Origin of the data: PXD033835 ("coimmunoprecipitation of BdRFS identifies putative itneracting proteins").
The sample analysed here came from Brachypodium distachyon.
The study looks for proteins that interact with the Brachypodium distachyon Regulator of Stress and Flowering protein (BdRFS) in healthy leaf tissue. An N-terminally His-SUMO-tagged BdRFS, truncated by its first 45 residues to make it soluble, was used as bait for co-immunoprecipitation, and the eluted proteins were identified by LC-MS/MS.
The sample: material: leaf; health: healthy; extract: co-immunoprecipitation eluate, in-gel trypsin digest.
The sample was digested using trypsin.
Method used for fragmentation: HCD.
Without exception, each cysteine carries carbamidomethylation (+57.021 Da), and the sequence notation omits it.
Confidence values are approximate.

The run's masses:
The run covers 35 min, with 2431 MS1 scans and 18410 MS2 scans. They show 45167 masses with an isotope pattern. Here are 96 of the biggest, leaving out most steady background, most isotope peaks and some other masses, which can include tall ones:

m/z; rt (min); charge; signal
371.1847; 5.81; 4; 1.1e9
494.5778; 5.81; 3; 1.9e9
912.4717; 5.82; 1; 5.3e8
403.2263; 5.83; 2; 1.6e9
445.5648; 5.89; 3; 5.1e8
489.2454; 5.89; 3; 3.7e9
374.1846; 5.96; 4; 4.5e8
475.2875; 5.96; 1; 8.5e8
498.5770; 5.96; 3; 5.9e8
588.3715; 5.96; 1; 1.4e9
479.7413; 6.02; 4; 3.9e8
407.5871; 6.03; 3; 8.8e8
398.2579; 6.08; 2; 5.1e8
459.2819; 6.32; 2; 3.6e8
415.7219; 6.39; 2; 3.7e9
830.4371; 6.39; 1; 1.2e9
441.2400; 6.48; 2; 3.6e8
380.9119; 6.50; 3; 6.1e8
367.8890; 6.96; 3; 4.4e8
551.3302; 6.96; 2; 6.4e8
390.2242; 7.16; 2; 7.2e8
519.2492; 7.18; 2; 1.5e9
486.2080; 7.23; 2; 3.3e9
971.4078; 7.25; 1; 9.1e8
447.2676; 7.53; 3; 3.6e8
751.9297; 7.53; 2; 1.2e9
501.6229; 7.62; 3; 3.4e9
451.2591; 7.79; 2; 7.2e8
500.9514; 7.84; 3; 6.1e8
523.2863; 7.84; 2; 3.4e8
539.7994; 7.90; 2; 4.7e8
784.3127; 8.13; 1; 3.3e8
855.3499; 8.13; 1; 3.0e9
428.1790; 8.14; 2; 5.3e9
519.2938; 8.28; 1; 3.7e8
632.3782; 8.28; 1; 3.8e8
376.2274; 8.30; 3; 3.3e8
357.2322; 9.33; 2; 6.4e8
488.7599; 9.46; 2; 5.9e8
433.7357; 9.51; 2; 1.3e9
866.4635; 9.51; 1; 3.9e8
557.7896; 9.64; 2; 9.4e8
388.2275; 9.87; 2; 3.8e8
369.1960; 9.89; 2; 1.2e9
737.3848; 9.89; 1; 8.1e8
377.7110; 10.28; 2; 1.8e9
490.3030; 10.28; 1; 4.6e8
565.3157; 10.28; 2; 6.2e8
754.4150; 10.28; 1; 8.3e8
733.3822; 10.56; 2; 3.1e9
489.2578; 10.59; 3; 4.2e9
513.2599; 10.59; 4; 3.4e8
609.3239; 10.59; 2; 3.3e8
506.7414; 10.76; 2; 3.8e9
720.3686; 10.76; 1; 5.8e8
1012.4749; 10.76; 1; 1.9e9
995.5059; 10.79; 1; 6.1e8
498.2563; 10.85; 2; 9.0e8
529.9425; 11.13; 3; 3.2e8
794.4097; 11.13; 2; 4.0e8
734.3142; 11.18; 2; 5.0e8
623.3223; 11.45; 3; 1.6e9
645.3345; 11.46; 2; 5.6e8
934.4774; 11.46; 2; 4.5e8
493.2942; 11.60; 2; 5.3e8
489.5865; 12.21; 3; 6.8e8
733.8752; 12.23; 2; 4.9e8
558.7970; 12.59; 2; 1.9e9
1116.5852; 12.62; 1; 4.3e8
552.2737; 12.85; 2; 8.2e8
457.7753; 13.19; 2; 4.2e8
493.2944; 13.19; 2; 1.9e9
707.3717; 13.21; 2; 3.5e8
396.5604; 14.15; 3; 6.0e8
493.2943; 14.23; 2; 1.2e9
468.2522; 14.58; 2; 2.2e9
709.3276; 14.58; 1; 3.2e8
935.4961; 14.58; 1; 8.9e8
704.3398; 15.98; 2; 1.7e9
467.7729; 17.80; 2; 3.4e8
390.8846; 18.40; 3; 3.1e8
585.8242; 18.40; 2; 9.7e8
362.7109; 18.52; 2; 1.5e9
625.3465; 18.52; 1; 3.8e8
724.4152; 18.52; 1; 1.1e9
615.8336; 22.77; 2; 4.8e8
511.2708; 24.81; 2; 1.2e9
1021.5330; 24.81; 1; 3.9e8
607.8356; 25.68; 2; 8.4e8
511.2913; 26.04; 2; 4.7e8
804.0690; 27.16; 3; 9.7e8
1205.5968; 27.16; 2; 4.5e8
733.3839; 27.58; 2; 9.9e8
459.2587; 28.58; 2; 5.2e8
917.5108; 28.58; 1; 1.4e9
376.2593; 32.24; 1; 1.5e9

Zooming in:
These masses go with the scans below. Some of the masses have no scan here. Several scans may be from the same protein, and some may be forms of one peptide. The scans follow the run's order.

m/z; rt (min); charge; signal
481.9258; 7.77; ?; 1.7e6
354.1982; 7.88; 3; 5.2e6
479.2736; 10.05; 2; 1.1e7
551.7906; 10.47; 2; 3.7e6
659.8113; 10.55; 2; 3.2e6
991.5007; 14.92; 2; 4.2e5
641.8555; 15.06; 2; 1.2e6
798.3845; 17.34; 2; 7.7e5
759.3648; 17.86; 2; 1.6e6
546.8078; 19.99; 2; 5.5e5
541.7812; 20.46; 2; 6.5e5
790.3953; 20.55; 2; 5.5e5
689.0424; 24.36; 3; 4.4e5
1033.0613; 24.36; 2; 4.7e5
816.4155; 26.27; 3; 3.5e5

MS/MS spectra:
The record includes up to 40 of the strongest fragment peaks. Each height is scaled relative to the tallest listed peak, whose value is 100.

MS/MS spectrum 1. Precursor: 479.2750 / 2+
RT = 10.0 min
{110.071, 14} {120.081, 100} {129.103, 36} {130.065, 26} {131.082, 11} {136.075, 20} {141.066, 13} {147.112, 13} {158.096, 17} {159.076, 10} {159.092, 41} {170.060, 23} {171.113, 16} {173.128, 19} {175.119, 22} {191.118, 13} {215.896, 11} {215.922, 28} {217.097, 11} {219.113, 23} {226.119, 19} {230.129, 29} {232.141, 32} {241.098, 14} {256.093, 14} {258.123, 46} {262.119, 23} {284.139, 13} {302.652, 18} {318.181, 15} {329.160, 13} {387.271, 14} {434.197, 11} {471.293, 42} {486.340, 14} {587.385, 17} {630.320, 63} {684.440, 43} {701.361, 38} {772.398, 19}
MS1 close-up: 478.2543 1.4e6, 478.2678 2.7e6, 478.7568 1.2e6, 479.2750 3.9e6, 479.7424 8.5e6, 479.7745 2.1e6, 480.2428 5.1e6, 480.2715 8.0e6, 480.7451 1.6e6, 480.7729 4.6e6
Best match: ASDPTVVIR, probability 99%
Protein: Dipeptidylpeptidase IV N-terminal domain-containing protein (BRADI_3g35680v3, A0A2K2D1E8)
Peak assignments:
{110.071, 14}[n/a] {120.081, 100}[n/a] {129.103, 36}[n/a] {130.065, 26}[n/a] {131.082, 11}[a2] {136.075, 20}[n/a] {141.066, 13}[b2-H2O] {147.112, 13}[n/a] {158.096, 17}[n/a] {159.076, 10}[b2] {159.092, 41}[n/a] {170.060, 23}[n/a] {171.113, 16}[n/a] {173.128, 19}[n/a] {175.119, 22}[y1] {191.118, 13}[n/a] {215.896, 11}[n/a] {215.922, 28}[n/a] {217.097, 11}[n/a] {219.113, 23}[n/a] {226.119, 19}[n/a] {230.129, 29}[n/a] {232.141, 32}[n/a] {241.098, 14}[n/a] {256.093, 14}[b3-H2O] {258.123, 46}[n/a] {262.119, 23}[n/a] {284.139, 13}[n/a] {302.652, 18}[n/a] {318.181, 15}[n/a] {329.160, 13}[n/a] {387.271, 14}[y3] {434.197, 11}[n/a] {471.293, 42}[n/a] {486.340, 14}[y4] {587.385, 17}[y5] {630.320, 63}[n/a] {684.440, 43}[y6] {701.361, 38}[n/a] {772.398, 19}[n/a]

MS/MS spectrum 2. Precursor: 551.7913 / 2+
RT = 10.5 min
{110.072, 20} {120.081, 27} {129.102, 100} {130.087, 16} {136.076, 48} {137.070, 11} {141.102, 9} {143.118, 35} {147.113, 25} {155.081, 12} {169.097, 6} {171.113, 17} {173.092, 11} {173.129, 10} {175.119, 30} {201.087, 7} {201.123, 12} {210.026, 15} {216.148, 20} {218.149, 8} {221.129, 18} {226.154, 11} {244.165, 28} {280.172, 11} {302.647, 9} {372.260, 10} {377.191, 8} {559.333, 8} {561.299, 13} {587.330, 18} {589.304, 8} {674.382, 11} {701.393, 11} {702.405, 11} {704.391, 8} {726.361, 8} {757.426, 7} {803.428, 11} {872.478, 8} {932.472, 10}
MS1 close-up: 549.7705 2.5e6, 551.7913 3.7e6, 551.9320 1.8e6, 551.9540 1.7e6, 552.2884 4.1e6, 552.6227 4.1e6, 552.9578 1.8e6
Best match: AVEEITEGVR, probability 99%
Protein: DNA/RNA-binding protein Alba-like domain-containing protein (LOC100843564, I1HCH3)
Peak assignments:
{110.072, 20}[n/a] {120.081, 27}[n/a] {129.102, 100}[n/a] {130.087, 16}[n/a] {136.076, 48}[n/a] {137.070, 11}[n/a] {141.102, 9}[n/a] {143.118, 35}[a2] {147.113, 25}[n/a] {155.081, 12}[n/a] {169.097, 6}[n/a] {171.113, 17}[b2] {173.092, 11}[n/a] {173.129, 10}[n/a] {175.119, 30}[y1] {201.087, 7}[n/a] {201.123, 12}[n/a] {210.026, 15}[n/a] {216.148, 20}[n/a] {218.149, 8}[n/a] {221.129, 18}[n/a] {226.154, 11}[n/a] {244.165, 28}[n/a] {280.172, 11}[n/a] {302.647, 9}[n/a] {372.260, 10}[n/a] {377.191, 8}[n/a] {559.333, 8}[n/a] {561.299, 13}[y5] {587.330, 18}[n/a] {589.304, 8}[n/a] {674.382, 11}[y6] {701.393, 11}[n/a] {702.405, 11}[n/a] {704.391, 8}[n/a] {726.361, 8}[n/a] {757.426, 7}[n/a] {803.428, 11}[y7] {872.478, 8}[n/a] {932.472, 10}[y8]

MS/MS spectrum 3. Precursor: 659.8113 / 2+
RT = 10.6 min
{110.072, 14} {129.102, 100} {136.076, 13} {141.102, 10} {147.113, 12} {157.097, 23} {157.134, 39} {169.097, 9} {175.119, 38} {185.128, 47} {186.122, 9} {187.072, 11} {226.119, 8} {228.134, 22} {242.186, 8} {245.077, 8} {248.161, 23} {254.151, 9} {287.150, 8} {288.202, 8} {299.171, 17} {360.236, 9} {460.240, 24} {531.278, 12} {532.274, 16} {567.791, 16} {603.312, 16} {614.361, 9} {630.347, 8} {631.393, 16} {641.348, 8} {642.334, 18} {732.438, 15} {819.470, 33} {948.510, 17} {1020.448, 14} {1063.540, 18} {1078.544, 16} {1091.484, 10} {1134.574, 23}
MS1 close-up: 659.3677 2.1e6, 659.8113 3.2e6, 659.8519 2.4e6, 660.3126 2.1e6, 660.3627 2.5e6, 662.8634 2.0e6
Best match: VGAAT[+27.9949]ETELEDR, probability 20% or VGAATET[+27.9949]ELEDR, probability 15%
The fragments leave the site open.
Protein: RuBisCO large subunit-binding protein subunit alpha, chloroplastic (LOC100846575, I1IW31), if the peptide is right
Peak assignments, taking the likeliest candidate:
{110.072, 14}[n/a] {129.102, 100}[a2] {136.076, 13}[n/a] {141.102, 10}[n/a] {147.113, 12}[n/a] {157.097, 23}[b2] {157.134, 39}[n/a] {169.097, 9}[n/a] {175.119, 38}[y1] {185.128, 47}[n/a] {186.122, 9}[n/a] {187.072, 11}[n/a] {226.119, 8}[n/a] {228.134, 22}[b3] {242.186, 8}[n/a] {245.077, 8}[n/a] {248.161, 23}[n/a] {254.151, 9}[n/a] {287.150, 8}[n/a] {288.202, 8}[n/a] {299.171, 17}[b4] {360.236, 9}[n/a] {460.240, 24}[n/a] {531.278, 12}[n/a] {532.274, 16}[y4] {567.791, 16}[n/a] {603.312, 16}[n/a] {614.361, 9}[n/a] {630.347, 8}[n/a] {631.393, 16}[n/a] {641.348, 8}[n/a] {642.334, 18}[n/a] {732.438, 15}[n/a] {819.470, 33}[n/a] {948.510, 17}[n/a] {1020.448, 14}[y8] {1063.540, 18}[n/a] {1078.544, 16}[n/a] {1091.484, 10}[y9] {1134.574, 23}[n/a]

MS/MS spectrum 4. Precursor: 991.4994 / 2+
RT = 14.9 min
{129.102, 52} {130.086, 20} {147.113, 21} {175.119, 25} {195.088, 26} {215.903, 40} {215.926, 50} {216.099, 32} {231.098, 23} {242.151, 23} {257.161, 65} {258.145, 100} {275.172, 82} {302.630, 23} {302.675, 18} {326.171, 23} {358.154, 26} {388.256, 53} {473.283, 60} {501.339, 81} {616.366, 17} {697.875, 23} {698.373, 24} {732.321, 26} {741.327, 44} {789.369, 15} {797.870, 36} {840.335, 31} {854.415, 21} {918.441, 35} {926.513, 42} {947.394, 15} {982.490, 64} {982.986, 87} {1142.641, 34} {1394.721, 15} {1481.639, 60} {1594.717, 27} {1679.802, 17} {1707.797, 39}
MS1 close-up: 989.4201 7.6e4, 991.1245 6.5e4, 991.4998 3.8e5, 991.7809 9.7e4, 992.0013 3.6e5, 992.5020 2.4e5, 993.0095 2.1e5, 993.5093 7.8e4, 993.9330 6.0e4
Best match: ETIEDHDERLGADIIQK, probability 99%
Protein: RuBisCO large subunit-binding protein subunit alpha, chloroplastic (LOC100846575, I1IW31)
Peak assignments:
{129.102, 52}[y1-H2O] {130.086, 20}[y1-NH3] {147.113, 21}[y1] {175.119, 25}[n/a] {195.088, 26}[n/a] {215.903, 40}[n/a] {215.926, 50}[n/a] {216.099, 32}[n/a] {231.098, 23}[b2] {242.151, 23}[int(IQ)] {257.161, 65}[y2-H2O] {258.145, 100}[y2-NH3] {275.172, 82}[y2] {302.630, 23}[n/a] {302.675, 18}[n/a] {326.171, 23}[b3-H2O] {358.154, 26}[n/a] {388.256, 53}[y3] {473.283, 60}[n/a] {501.339, 81}[y4] {616.366, 17}[y5] {697.875, 23}[y12++] {698.373, 24}[y12++ 13C] {732.321, 26}[b13-H2O++] {741.327, 44}[b13++] {789.369, 15}[b14-NH3++] {797.870, 36}[b14++] {840.335, 31}[b7] {854.415, 21}[b15++] {918.441, 35}[b16++] {926.513, 42}[n/a] {947.394, 15}[n/a] {982.490, 64}[precursor-H2O++] {982.986, 87}[precursor-NH3++] {1142.641, 34}[y10] {1394.721, 15}[y12] {1481.639, 60}[b13] {1594.717, 27}[b14] {1679.802, 17}[n/a] {1707.797, 39}[b15]

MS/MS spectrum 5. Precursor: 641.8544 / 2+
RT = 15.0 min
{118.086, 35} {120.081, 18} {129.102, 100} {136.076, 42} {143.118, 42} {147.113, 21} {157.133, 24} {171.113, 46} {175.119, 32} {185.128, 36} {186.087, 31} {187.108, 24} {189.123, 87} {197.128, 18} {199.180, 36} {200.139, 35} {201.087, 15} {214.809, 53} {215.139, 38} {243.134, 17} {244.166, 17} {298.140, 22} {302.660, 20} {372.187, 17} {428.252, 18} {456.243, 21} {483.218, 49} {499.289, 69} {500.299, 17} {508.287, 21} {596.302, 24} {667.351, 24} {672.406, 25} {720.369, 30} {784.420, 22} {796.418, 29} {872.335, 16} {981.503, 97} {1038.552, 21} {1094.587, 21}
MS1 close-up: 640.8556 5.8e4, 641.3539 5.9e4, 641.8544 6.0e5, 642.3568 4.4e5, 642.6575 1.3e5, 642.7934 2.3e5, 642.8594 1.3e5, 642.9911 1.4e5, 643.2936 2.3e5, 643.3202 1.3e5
Best match: AKVAEPAEGQLAV, probability 99%
Protein: RuBisCO large subunit-binding protein subunit alpha, chloroplastic (LOC100846575, I1IW31)
Peak assignments:
{118.086, 35}[y1] {120.081, 18}[n/a] {129.102, 100}[n/a] {136.076, 42}[n/a] {143.118, 42}[n/a] {147.113, 21}[n/a] {157.133, 24}[n/a] {171.113, 46}[y2-H2O] {175.119, 32}[n/a] {185.128, 36}[n/a] {186.087, 31}[n/a] {187.108, 24}[n/a] {189.123, 87}[y2] {197.128, 18}[n/a] {199.180, 36}[n/a] {200.139, 35}[b2] {201.087, 15}[n/a] {214.809, 53}[n/a] {215.139, 38}[n/a] {243.134, 17}[n/a] {244.166, 17}[n/a] {298.140, 22}[int(AEP)] {302.660, 20}[n/a] {372.187, 17}[n/a] {428.252, 18}[int(KVAE)] {456.243, 21}[n/a] {483.218, 49}[int(PAEGQ)] {499.289, 69}[b5] {500.299, 17}[n/a] {508.287, 21}[n/a] {596.302, 24}[int(PAEGQL)] {667.351, 24}[n/a] {672.406, 25}[n/a] {720.369, 30}[n/a] {784.420, 22}[y8] {796.418, 29}[b8] {872.335, 16}[n/a] {981.503, 97}[b10] {1038.552, 21}[n/a] {1094.587, 21}[b11]

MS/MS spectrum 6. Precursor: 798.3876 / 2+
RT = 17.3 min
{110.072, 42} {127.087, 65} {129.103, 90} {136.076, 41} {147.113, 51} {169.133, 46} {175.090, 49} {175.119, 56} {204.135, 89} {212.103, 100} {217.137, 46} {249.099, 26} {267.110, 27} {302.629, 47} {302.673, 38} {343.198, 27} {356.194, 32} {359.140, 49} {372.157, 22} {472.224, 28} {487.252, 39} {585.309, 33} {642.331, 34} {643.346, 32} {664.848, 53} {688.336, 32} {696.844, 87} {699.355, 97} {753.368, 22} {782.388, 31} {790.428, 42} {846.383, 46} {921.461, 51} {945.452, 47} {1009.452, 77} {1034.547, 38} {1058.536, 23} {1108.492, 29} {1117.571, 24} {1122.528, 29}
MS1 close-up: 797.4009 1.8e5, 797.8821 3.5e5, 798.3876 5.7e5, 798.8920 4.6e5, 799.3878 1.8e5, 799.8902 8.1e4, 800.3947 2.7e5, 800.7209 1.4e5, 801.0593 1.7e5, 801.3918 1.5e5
Best match: LMGTALYM[+15.9949]GGPGAGQR, probability 90% or AMPNM[+15.9949]LMFRPADGK picked at isotope +1, probability 5%
Different peptides fit this precursor.
Protein: 6-phosphogluconate dehydrogenase NADP-binding domain-containing protein (LOC100824695, A0A0Q3IVI8)
Peak assignments, taking the likeliest candidate:
{110.072, 42}[n/a] {127.087, 65}[n/a] {129.103, 90}[n/a] {136.076, 41}[Imm-Y] {147.113, 51}[n/a] {169.133, 46}[n/a] {175.090, 49}[n/a] {175.119, 56}[y1] {204.135, 89}[n/a] {212.103, 100}[int(GGP)] {217.137, 46}[a2] {249.099, 26}[n/a] {267.110, 27}[n/a] {302.629, 47}[n/a] {302.673, 38}[n/a] {343.198, 27}[int(GTAL)] {356.194, 32}[n/a] {359.140, 49}[int(M[+15.9949]GGP)] {372.157, 22}[n/a] {472.224, 28}[n/a] {487.252, 39}[n/a] {585.309, 33}[y6] {642.331, 34}[y7] {643.346, 32}[n/a] {664.848, 53}[n/a] {688.336, 32}[n/a] {696.844, 87}[n/a] {699.355, 97}[y8] {753.368, 22}[n/a] {782.388, 31}[y9-CH4SO] {790.428, 42}[n/a] {846.383, 46}[y9] {921.461, 51}[n/a] {945.452, 47}[y10-CH4SO] {1009.452, 77}[y10] {1034.547, 38}[n/a] {1058.536, 23}[y11-CH4SO] {1108.492, 29}[n/a] {1117.571, 24}[n/a] {1122.528, 29}[y11]

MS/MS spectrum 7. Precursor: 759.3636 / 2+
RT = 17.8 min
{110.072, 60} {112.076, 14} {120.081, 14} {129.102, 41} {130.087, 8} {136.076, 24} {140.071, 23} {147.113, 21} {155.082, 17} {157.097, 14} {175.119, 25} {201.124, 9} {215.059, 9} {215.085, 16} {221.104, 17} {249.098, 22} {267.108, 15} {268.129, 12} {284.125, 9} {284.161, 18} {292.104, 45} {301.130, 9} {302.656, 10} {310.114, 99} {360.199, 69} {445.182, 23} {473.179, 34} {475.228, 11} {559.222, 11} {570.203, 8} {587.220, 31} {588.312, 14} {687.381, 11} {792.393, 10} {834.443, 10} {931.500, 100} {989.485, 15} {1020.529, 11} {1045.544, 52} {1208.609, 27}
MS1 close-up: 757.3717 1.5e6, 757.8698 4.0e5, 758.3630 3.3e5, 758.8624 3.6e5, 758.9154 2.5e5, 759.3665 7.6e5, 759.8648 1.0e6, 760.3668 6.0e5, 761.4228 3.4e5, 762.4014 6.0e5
Best match: GDHYNPFVLDGGAR, probability 99%
Protein: Dipeptidylpeptidase IV N-terminal domain-containing protein (BRADI_3g35680v3, A0A2K2D1E8)
Peak assignments:
{110.072, 60}[Imm-H] {112.076, 14}[n/a] {120.081, 14}[Imm-F] {129.102, 41}[n/a] {130.087, 8}[n/a] {136.076, 24}[Imm-Y] {140.071, 23}[n/a] {147.113, 21}[n/a] {155.082, 17}[n/a] {157.097, 14}[n/a] {175.119, 25}[y1] {201.124, 9}[n/a] {215.059, 9}[n/a] {215.085, 16}[n/a] {221.104, 17}[n/a] {249.098, 22}[n/a] {267.108, 15}[n/a] {268.129, 12}[n/a] {284.125, 9}[n/a] {284.161, 18}[n/a] {292.104, 45}[b3-H2O] {301.130, 9}[int(HY)] {302.656, 10}[n/a] {310.114, 99}[b3] {360.199, 69}[y4] {445.182, 23}[a4] {473.179, 34}[b4] {475.228, 11}[y5] {559.222, 11}[n/a] {570.203, 8}[n/a] {587.220, 31}[b5] {588.312, 14}[y6] {687.381, 11}[y7] {792.393, 10}[n/a] {834.443, 10}[y8] {931.500, 100}[y9] {989.485, 15}[n/a] {1020.529, 11}[n/a] {1045.544, 52}[y10] {1208.609, 27}[y11]

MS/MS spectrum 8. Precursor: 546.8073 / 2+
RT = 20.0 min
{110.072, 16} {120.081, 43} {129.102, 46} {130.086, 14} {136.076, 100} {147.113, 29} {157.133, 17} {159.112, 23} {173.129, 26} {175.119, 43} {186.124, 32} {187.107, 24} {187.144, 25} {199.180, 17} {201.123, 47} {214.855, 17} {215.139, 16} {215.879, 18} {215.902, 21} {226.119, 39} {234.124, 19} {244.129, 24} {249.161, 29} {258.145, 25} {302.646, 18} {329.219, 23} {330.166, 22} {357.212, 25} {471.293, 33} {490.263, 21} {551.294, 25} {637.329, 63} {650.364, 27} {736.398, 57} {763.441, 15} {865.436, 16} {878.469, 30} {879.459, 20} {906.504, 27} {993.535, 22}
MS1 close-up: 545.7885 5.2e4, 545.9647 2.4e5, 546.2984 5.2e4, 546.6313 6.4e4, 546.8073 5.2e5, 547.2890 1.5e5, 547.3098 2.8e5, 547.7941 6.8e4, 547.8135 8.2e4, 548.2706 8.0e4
Best match: VSGLVFVSER, probability 99%
Protein: Dipeptidylpeptidase IV N-terminal domain-containing protein (BRADI_3g35680v3, A0A2K2D1E8)
Peak assignments:
{110.072, 16}[n/a] {120.081, 43}[Imm-F] {129.102, 46}[n/a] {130.086, 14}[n/a] {136.076, 100}[n/a] {147.113, 29}[n/a] {157.133, 17}[n/a] {159.112, 23}[a2] {173.129, 26}[n/a] {175.119, 43}[y1] {186.124, 32}[n/a] {187.107, 24}[b2] {187.144, 25}[n/a] {199.180, 17}[n/a] {201.123, 47}[n/a] {214.855, 17}[n/a] {215.139, 16}[n/a] {215.879, 18}[n/a] {215.902, 21}[n/a] {226.119, 39}[b3-H2O] {234.124, 19}[n/a] {244.129, 24}[b3] {249.161, 29}[n/a] {258.145, 25}[int(SGL)] {302.646, 18}[n/a] {329.219, 23}[a4] {330.166, 22}[n/a] {357.212, 25}[b4] {471.293, 33}[n/a] {490.263, 21}[y4] {551.294, 25}[n/a] {637.329, 63}[y5] {650.364, 27}[n/a] {736.398, 57}[y6] {763.441, 15}[n/a] {865.436, 16}[n/a] {878.469, 30}[n/a] {879.459, 20}[n/a] {906.504, 27}[y8] {993.535, 22}[y9]

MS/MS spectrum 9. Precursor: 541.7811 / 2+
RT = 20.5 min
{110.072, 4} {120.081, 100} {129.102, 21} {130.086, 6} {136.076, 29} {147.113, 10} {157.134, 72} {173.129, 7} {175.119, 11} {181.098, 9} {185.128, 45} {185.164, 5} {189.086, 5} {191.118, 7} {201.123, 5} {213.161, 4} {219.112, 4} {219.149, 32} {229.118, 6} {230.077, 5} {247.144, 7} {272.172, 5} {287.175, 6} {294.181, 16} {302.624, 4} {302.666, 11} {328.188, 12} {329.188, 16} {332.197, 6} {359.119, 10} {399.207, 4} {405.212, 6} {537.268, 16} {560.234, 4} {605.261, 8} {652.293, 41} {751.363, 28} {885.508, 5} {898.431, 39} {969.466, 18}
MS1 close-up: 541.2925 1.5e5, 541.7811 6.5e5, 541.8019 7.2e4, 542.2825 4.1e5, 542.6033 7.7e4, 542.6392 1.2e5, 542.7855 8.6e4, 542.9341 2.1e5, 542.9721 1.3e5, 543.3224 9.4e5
Best match: LAFVDNEFK, probability 99%
Protein: Dipeptidylpeptidase IV N-terminal domain-containing protein (BRADI_3g35680v3, A0A2K2D1E8)
Peak assignments:
{110.072, 4}[n/a] {120.081, 100}[Imm-F] {129.102, 21}[y1-H2O] {130.086, 6}[y1-NH3] {136.076, 29}[n/a] {147.113, 10}[y1] {157.134, 72}[a2] {173.129, 7}[n/a] {175.119, 11}[n/a] {181.098, 9}[n/a] {185.128, 45}[b2] {185.164, 5}[n/a] {189.086, 5}[n/a] {191.118, 7}[int(AF-CO)] {201.123, 5}[n/a] {213.161, 4}[n/a] {219.112, 4}[int(AF)] {219.149, 32}[int(FV-CO)] {229.118, 6}[n/a] {230.077, 5}[int(DN)] {247.144, 7}[int(FV)] {272.172, 5}[n/a] {287.175, 6}[n/a] {294.181, 16}[y2] {302.624, 4}[n/a] {302.666, 11}[n/a] {328.188, 12}[n/a] {329.188, 16}[n/a] {332.197, 6}[b3] {359.119, 10}[int(DNE)] {399.207, 4}[n/a] {405.212, 6}[y3-H2O] {537.268, 16}[y4] {560.234, 4}[n/a] {605.261, 8}[n/a] {652.293, 41}[y5] {751.363, 28}[y6] {885.508, 5}[n/a] {898.431, 39}[y7] {969.466, 18}[y8]

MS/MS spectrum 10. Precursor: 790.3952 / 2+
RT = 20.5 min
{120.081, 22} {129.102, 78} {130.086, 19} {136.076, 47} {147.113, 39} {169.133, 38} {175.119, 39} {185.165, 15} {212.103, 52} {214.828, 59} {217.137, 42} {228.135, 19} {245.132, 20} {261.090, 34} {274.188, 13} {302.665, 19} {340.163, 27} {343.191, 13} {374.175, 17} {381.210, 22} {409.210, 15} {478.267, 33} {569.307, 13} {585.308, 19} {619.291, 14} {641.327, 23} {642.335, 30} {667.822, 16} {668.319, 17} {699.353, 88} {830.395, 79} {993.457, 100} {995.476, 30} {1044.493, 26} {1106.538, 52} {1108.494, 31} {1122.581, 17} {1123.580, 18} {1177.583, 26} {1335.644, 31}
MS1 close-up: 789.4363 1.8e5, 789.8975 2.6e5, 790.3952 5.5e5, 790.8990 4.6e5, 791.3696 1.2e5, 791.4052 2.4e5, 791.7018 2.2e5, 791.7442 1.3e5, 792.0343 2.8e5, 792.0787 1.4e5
Against scan 6, the neutral mass is about 15.98 Da lighter. Recurring here: that scan's y1, y6, y7 and y8. Shifted by that mass: that scan's y9 to 830.40, y10 to 993.46, y11 to 1106.54.
Best match: LMGTALYMGGPGAGQR, probability 99%
Protein: 6-phosphogluconate dehydrogenase NADP-binding domain-containing protein (LOC100824695, A0A0Q3IVI8)
Peak assignments:
{120.081, 22}[n/a] {129.102, 78}[n/a] {130.086, 19}[n/a] {136.076, 47}[Imm-Y] {147.113, 39}[n/a] {169.133, 38}[n/a] {175.119, 39}[y1] {185.165, 15}[n/a] {212.103, 52}[int(GGP)] {214.828, 59}[n/a] {217.137, 42}[a2] {228.135, 19}[n/a] {245.132, 20}[b2] {261.090, 34}[n/a] {274.188, 13}[n/a] {302.665, 19}[n/a] {340.163, 27}[n/a] {343.191, 13}[n/a] {374.175, 17}[n/a] {381.210, 22}[n/a] {409.210, 15}[n/a] {478.267, 33}[n/a] {569.307, 13}[b6-H2O] {585.308, 19}[y6] {619.291, 14}[n/a] {641.327, 23}[n/a] {642.335, 30}[y7] {667.822, 16}[n/a] {668.319, 17}[y14++] {699.353, 88}[y8] {830.395, 79}[y9] {993.457, 100}[y10] {995.476, 30}[b10] {1044.493, 26}[n/a] {1106.538, 52}[y11] {1108.494, 31}[n/a] {1122.581, 17}[n/a] {1123.580, 18}[n/a] {1177.583, 26}[y12] {1335.644, 31}[y14]

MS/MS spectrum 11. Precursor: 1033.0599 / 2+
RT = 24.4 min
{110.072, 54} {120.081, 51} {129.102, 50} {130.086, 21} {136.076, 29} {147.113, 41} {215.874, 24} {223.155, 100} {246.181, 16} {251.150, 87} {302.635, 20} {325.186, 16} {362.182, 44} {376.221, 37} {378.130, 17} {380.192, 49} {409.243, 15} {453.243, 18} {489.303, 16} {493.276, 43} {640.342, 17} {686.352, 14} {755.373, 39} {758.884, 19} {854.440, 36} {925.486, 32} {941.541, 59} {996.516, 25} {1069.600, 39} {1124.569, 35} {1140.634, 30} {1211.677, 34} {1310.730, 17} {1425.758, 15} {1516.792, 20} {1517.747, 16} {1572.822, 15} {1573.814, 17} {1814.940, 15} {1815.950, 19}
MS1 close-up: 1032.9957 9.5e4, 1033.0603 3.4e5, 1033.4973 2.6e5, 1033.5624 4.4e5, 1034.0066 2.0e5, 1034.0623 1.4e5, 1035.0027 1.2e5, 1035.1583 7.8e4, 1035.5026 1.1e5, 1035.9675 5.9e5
Best match: HIEIFDVAAGAPVQQITQK, probability 99%
Protein: Dipeptidylpeptidase IV N-terminal domain-containing protein (BRADI_3g35680v3, A0A2K2D1E8)
Peak assignments:
{110.072, 54}[Imm-H] {120.081, 51}[Imm-F] {129.102, 50}[y1-H2O] {130.086, 21}[y1-NH3] {136.076, 29}[n/a] {147.113, 41}[y1] {215.874, 24}[n/a] {223.155, 100}[a2] {246.181, 16}[n/a] {251.150, 87}[b2] {302.635, 20}[n/a] {325.186, 16}[int(PVQ)] {362.182, 44}[b3-H2O] {376.221, 37}[y3] {378.130, 17}[n/a] {380.192, 49}[b3] {409.243, 15}[n/a] {453.243, 18}[int(PVQQ)] {489.303, 16}[y4] {493.276, 43}[b4] {640.342, 17}[b5] {686.352, 14}[n/a] {755.373, 39}[b6] {758.884, 19}[n/a] {854.440, 36}[b7] {925.486, 32}[b8] {941.541, 59}[y8] {996.516, 25}[b9] {1069.600, 39}[y10] {1124.569, 35}[b11] {1140.634, 30}[y11] {1211.677, 34}[y12] {1310.730, 17}[y13] {1425.758, 15}[y14] {1516.792, 20}[n/a] {1517.747, 16}[n/a] {1572.822, 15}[y15] {1573.814, 17}[y15 13C] {1814.940, 15}[y17] {1815.950, 19}[y17 13C]

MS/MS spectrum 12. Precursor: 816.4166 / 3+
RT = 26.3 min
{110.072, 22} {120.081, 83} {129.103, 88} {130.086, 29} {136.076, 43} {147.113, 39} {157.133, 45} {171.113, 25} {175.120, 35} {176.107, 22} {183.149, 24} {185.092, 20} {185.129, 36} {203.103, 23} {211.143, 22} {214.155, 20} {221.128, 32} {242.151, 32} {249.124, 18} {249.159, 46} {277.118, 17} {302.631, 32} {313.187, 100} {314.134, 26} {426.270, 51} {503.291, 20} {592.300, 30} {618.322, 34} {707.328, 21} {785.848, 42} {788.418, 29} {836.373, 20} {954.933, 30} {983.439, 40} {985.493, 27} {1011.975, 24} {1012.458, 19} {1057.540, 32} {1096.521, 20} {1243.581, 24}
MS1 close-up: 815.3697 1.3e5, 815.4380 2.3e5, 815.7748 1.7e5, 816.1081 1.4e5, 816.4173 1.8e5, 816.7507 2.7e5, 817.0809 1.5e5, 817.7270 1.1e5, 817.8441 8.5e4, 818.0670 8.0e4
Best match: ALQLIGASPDHTFIFEDSSSGVR, probability 99%
Protein: Haloacid dehalogenase-like hydrolase domain-containing protein Sgpp (LOC100831053, A0A0Q3FIK9)
Peak assignments:
{110.072, 22}[Imm-H] {120.081, 83}[Imm-F] {129.103, 88}[n/a] {130.086, 29}[n/a] {136.076, 43}[n/a] {147.113, 39}[n/a] {157.133, 45}[a2] {171.113, 25}[int(IG)] {175.120, 35}[y1] {176.107, 22}[n/a] {183.149, 24}[n/a] {185.092, 20}[int(SP)] {185.129, 36}[b2] {203.103, 23}[n/a] {211.143, 22}[n/a] {214.155, 20}[int(LQ-CO)] {221.128, 32}[int(TF-CO)] {242.151, 32}[int(LQ)] {249.124, 18}[int(TF)] {249.159, 46}[n/a] {277.118, 17}[int(FE)] {302.631, 32}[n/a] {313.187, 100}[b3] {314.134, 26}[n/a] {426.270, 51}[b4] {503.291, 20}[n/a] {592.300, 30}[y6] {618.322, 34}[n/a] {707.328, 21}[y7] {785.848, 42}[n/a] {788.418, 29}[n/a] {836.373, 20}[y8] {954.933, 30}[y18++] {983.439, 40}[y9] {985.493, 27}[n/a] {1011.975, 24}[n/a] {1012.458, 19}[n/a] {1057.540, 32}[n/a] {1096.521, 20}[y10] {1243.581, 24}[y11]

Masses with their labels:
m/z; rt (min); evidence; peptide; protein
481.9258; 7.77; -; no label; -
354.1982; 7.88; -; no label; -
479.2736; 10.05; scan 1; ASDPTVVIR; Dipeptidylpeptidase IV N-terminal domain-containing protein (A0A2K2D1E8)
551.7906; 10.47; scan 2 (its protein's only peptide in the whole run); AVEEITEGVR; DNA/RNA-binding protein Alba-like domain-containing protein (I1HCH3) (rests on one peptide)
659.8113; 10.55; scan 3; VGAAT[+27.9949]ETELEDR (only a guess); RuBisCO large subunit-binding protein subunit alpha, chloroplastic (I1IW31), if the peptide is right
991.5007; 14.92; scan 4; ETIEDHDERLGADIIQK; RuBisCO large subunit-binding protein subunit alpha, chloroplastic (I1IW31)
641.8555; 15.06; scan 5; AKVAEPAEGQLAV; RuBisCO large subunit-binding protein subunit alpha, chloroplastic (I1IW31)
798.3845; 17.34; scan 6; LMGTALYM[+15.9949]GGPGAGQR; 6-phosphogluconate dehydrogenase NADP-binding domain-containing protein (A0A0Q3IVI8)
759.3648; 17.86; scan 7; GDHYNPFVLDGGAR; Dipeptidylpeptidase IV N-terminal domain-containing protein (A0A2K2D1E8)
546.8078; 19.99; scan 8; VSGLVFVSER; Dipeptidylpeptidase IV N-terminal domain-containing protein (A0A2K2D1E8)
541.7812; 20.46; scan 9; LAFVDNEFK; Dipeptidylpeptidase IV N-terminal domain-containing protein (A0A2K2D1E8)
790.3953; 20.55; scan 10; LMGTALYMGGPGAGQR; 6-phosphogluconate dehydrogenase NADP-binding domain-containing protein (A0A0Q3IVI8)
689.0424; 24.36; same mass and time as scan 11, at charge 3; HIEIFDVAAGAPVQQITQK; Dipeptidylpeptidase IV N-terminal domain-containing protein (A0A2K2D1E8)
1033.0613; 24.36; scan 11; HIEIFDVAAGAPVQQITQK; Dipeptidylpeptidase IV N-terminal domain-containing protein (A0A2K2D1E8)
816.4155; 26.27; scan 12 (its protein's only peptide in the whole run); ALQLIGASPDHTFIFEDSSSGVR; Haloacid dehalogenase-like hydrolase domain-containing protein Sgpp (A0A0Q3FIK9) (rests on one peptide)

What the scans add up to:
- Scans 1, 7, 8, 9 and 11: 5 peptides of Dipeptidylpeptidase IV N-terminal domain-containing protein (BRADI_3g35680v3, A0A2K2D1E8). These scans cover residues 82-91, 326-344, 349-362, 412-420 and 596-604 of its 750 residues.
- Scans 4 and 5: 2 peptides of RuBisCO large subunit-binding protein subunit alpha, chloroplastic (LOC100846575, I1IW31). These scans cover residues 466-482 and 566-578 of its 578 residues. Scan 3 may belong here too.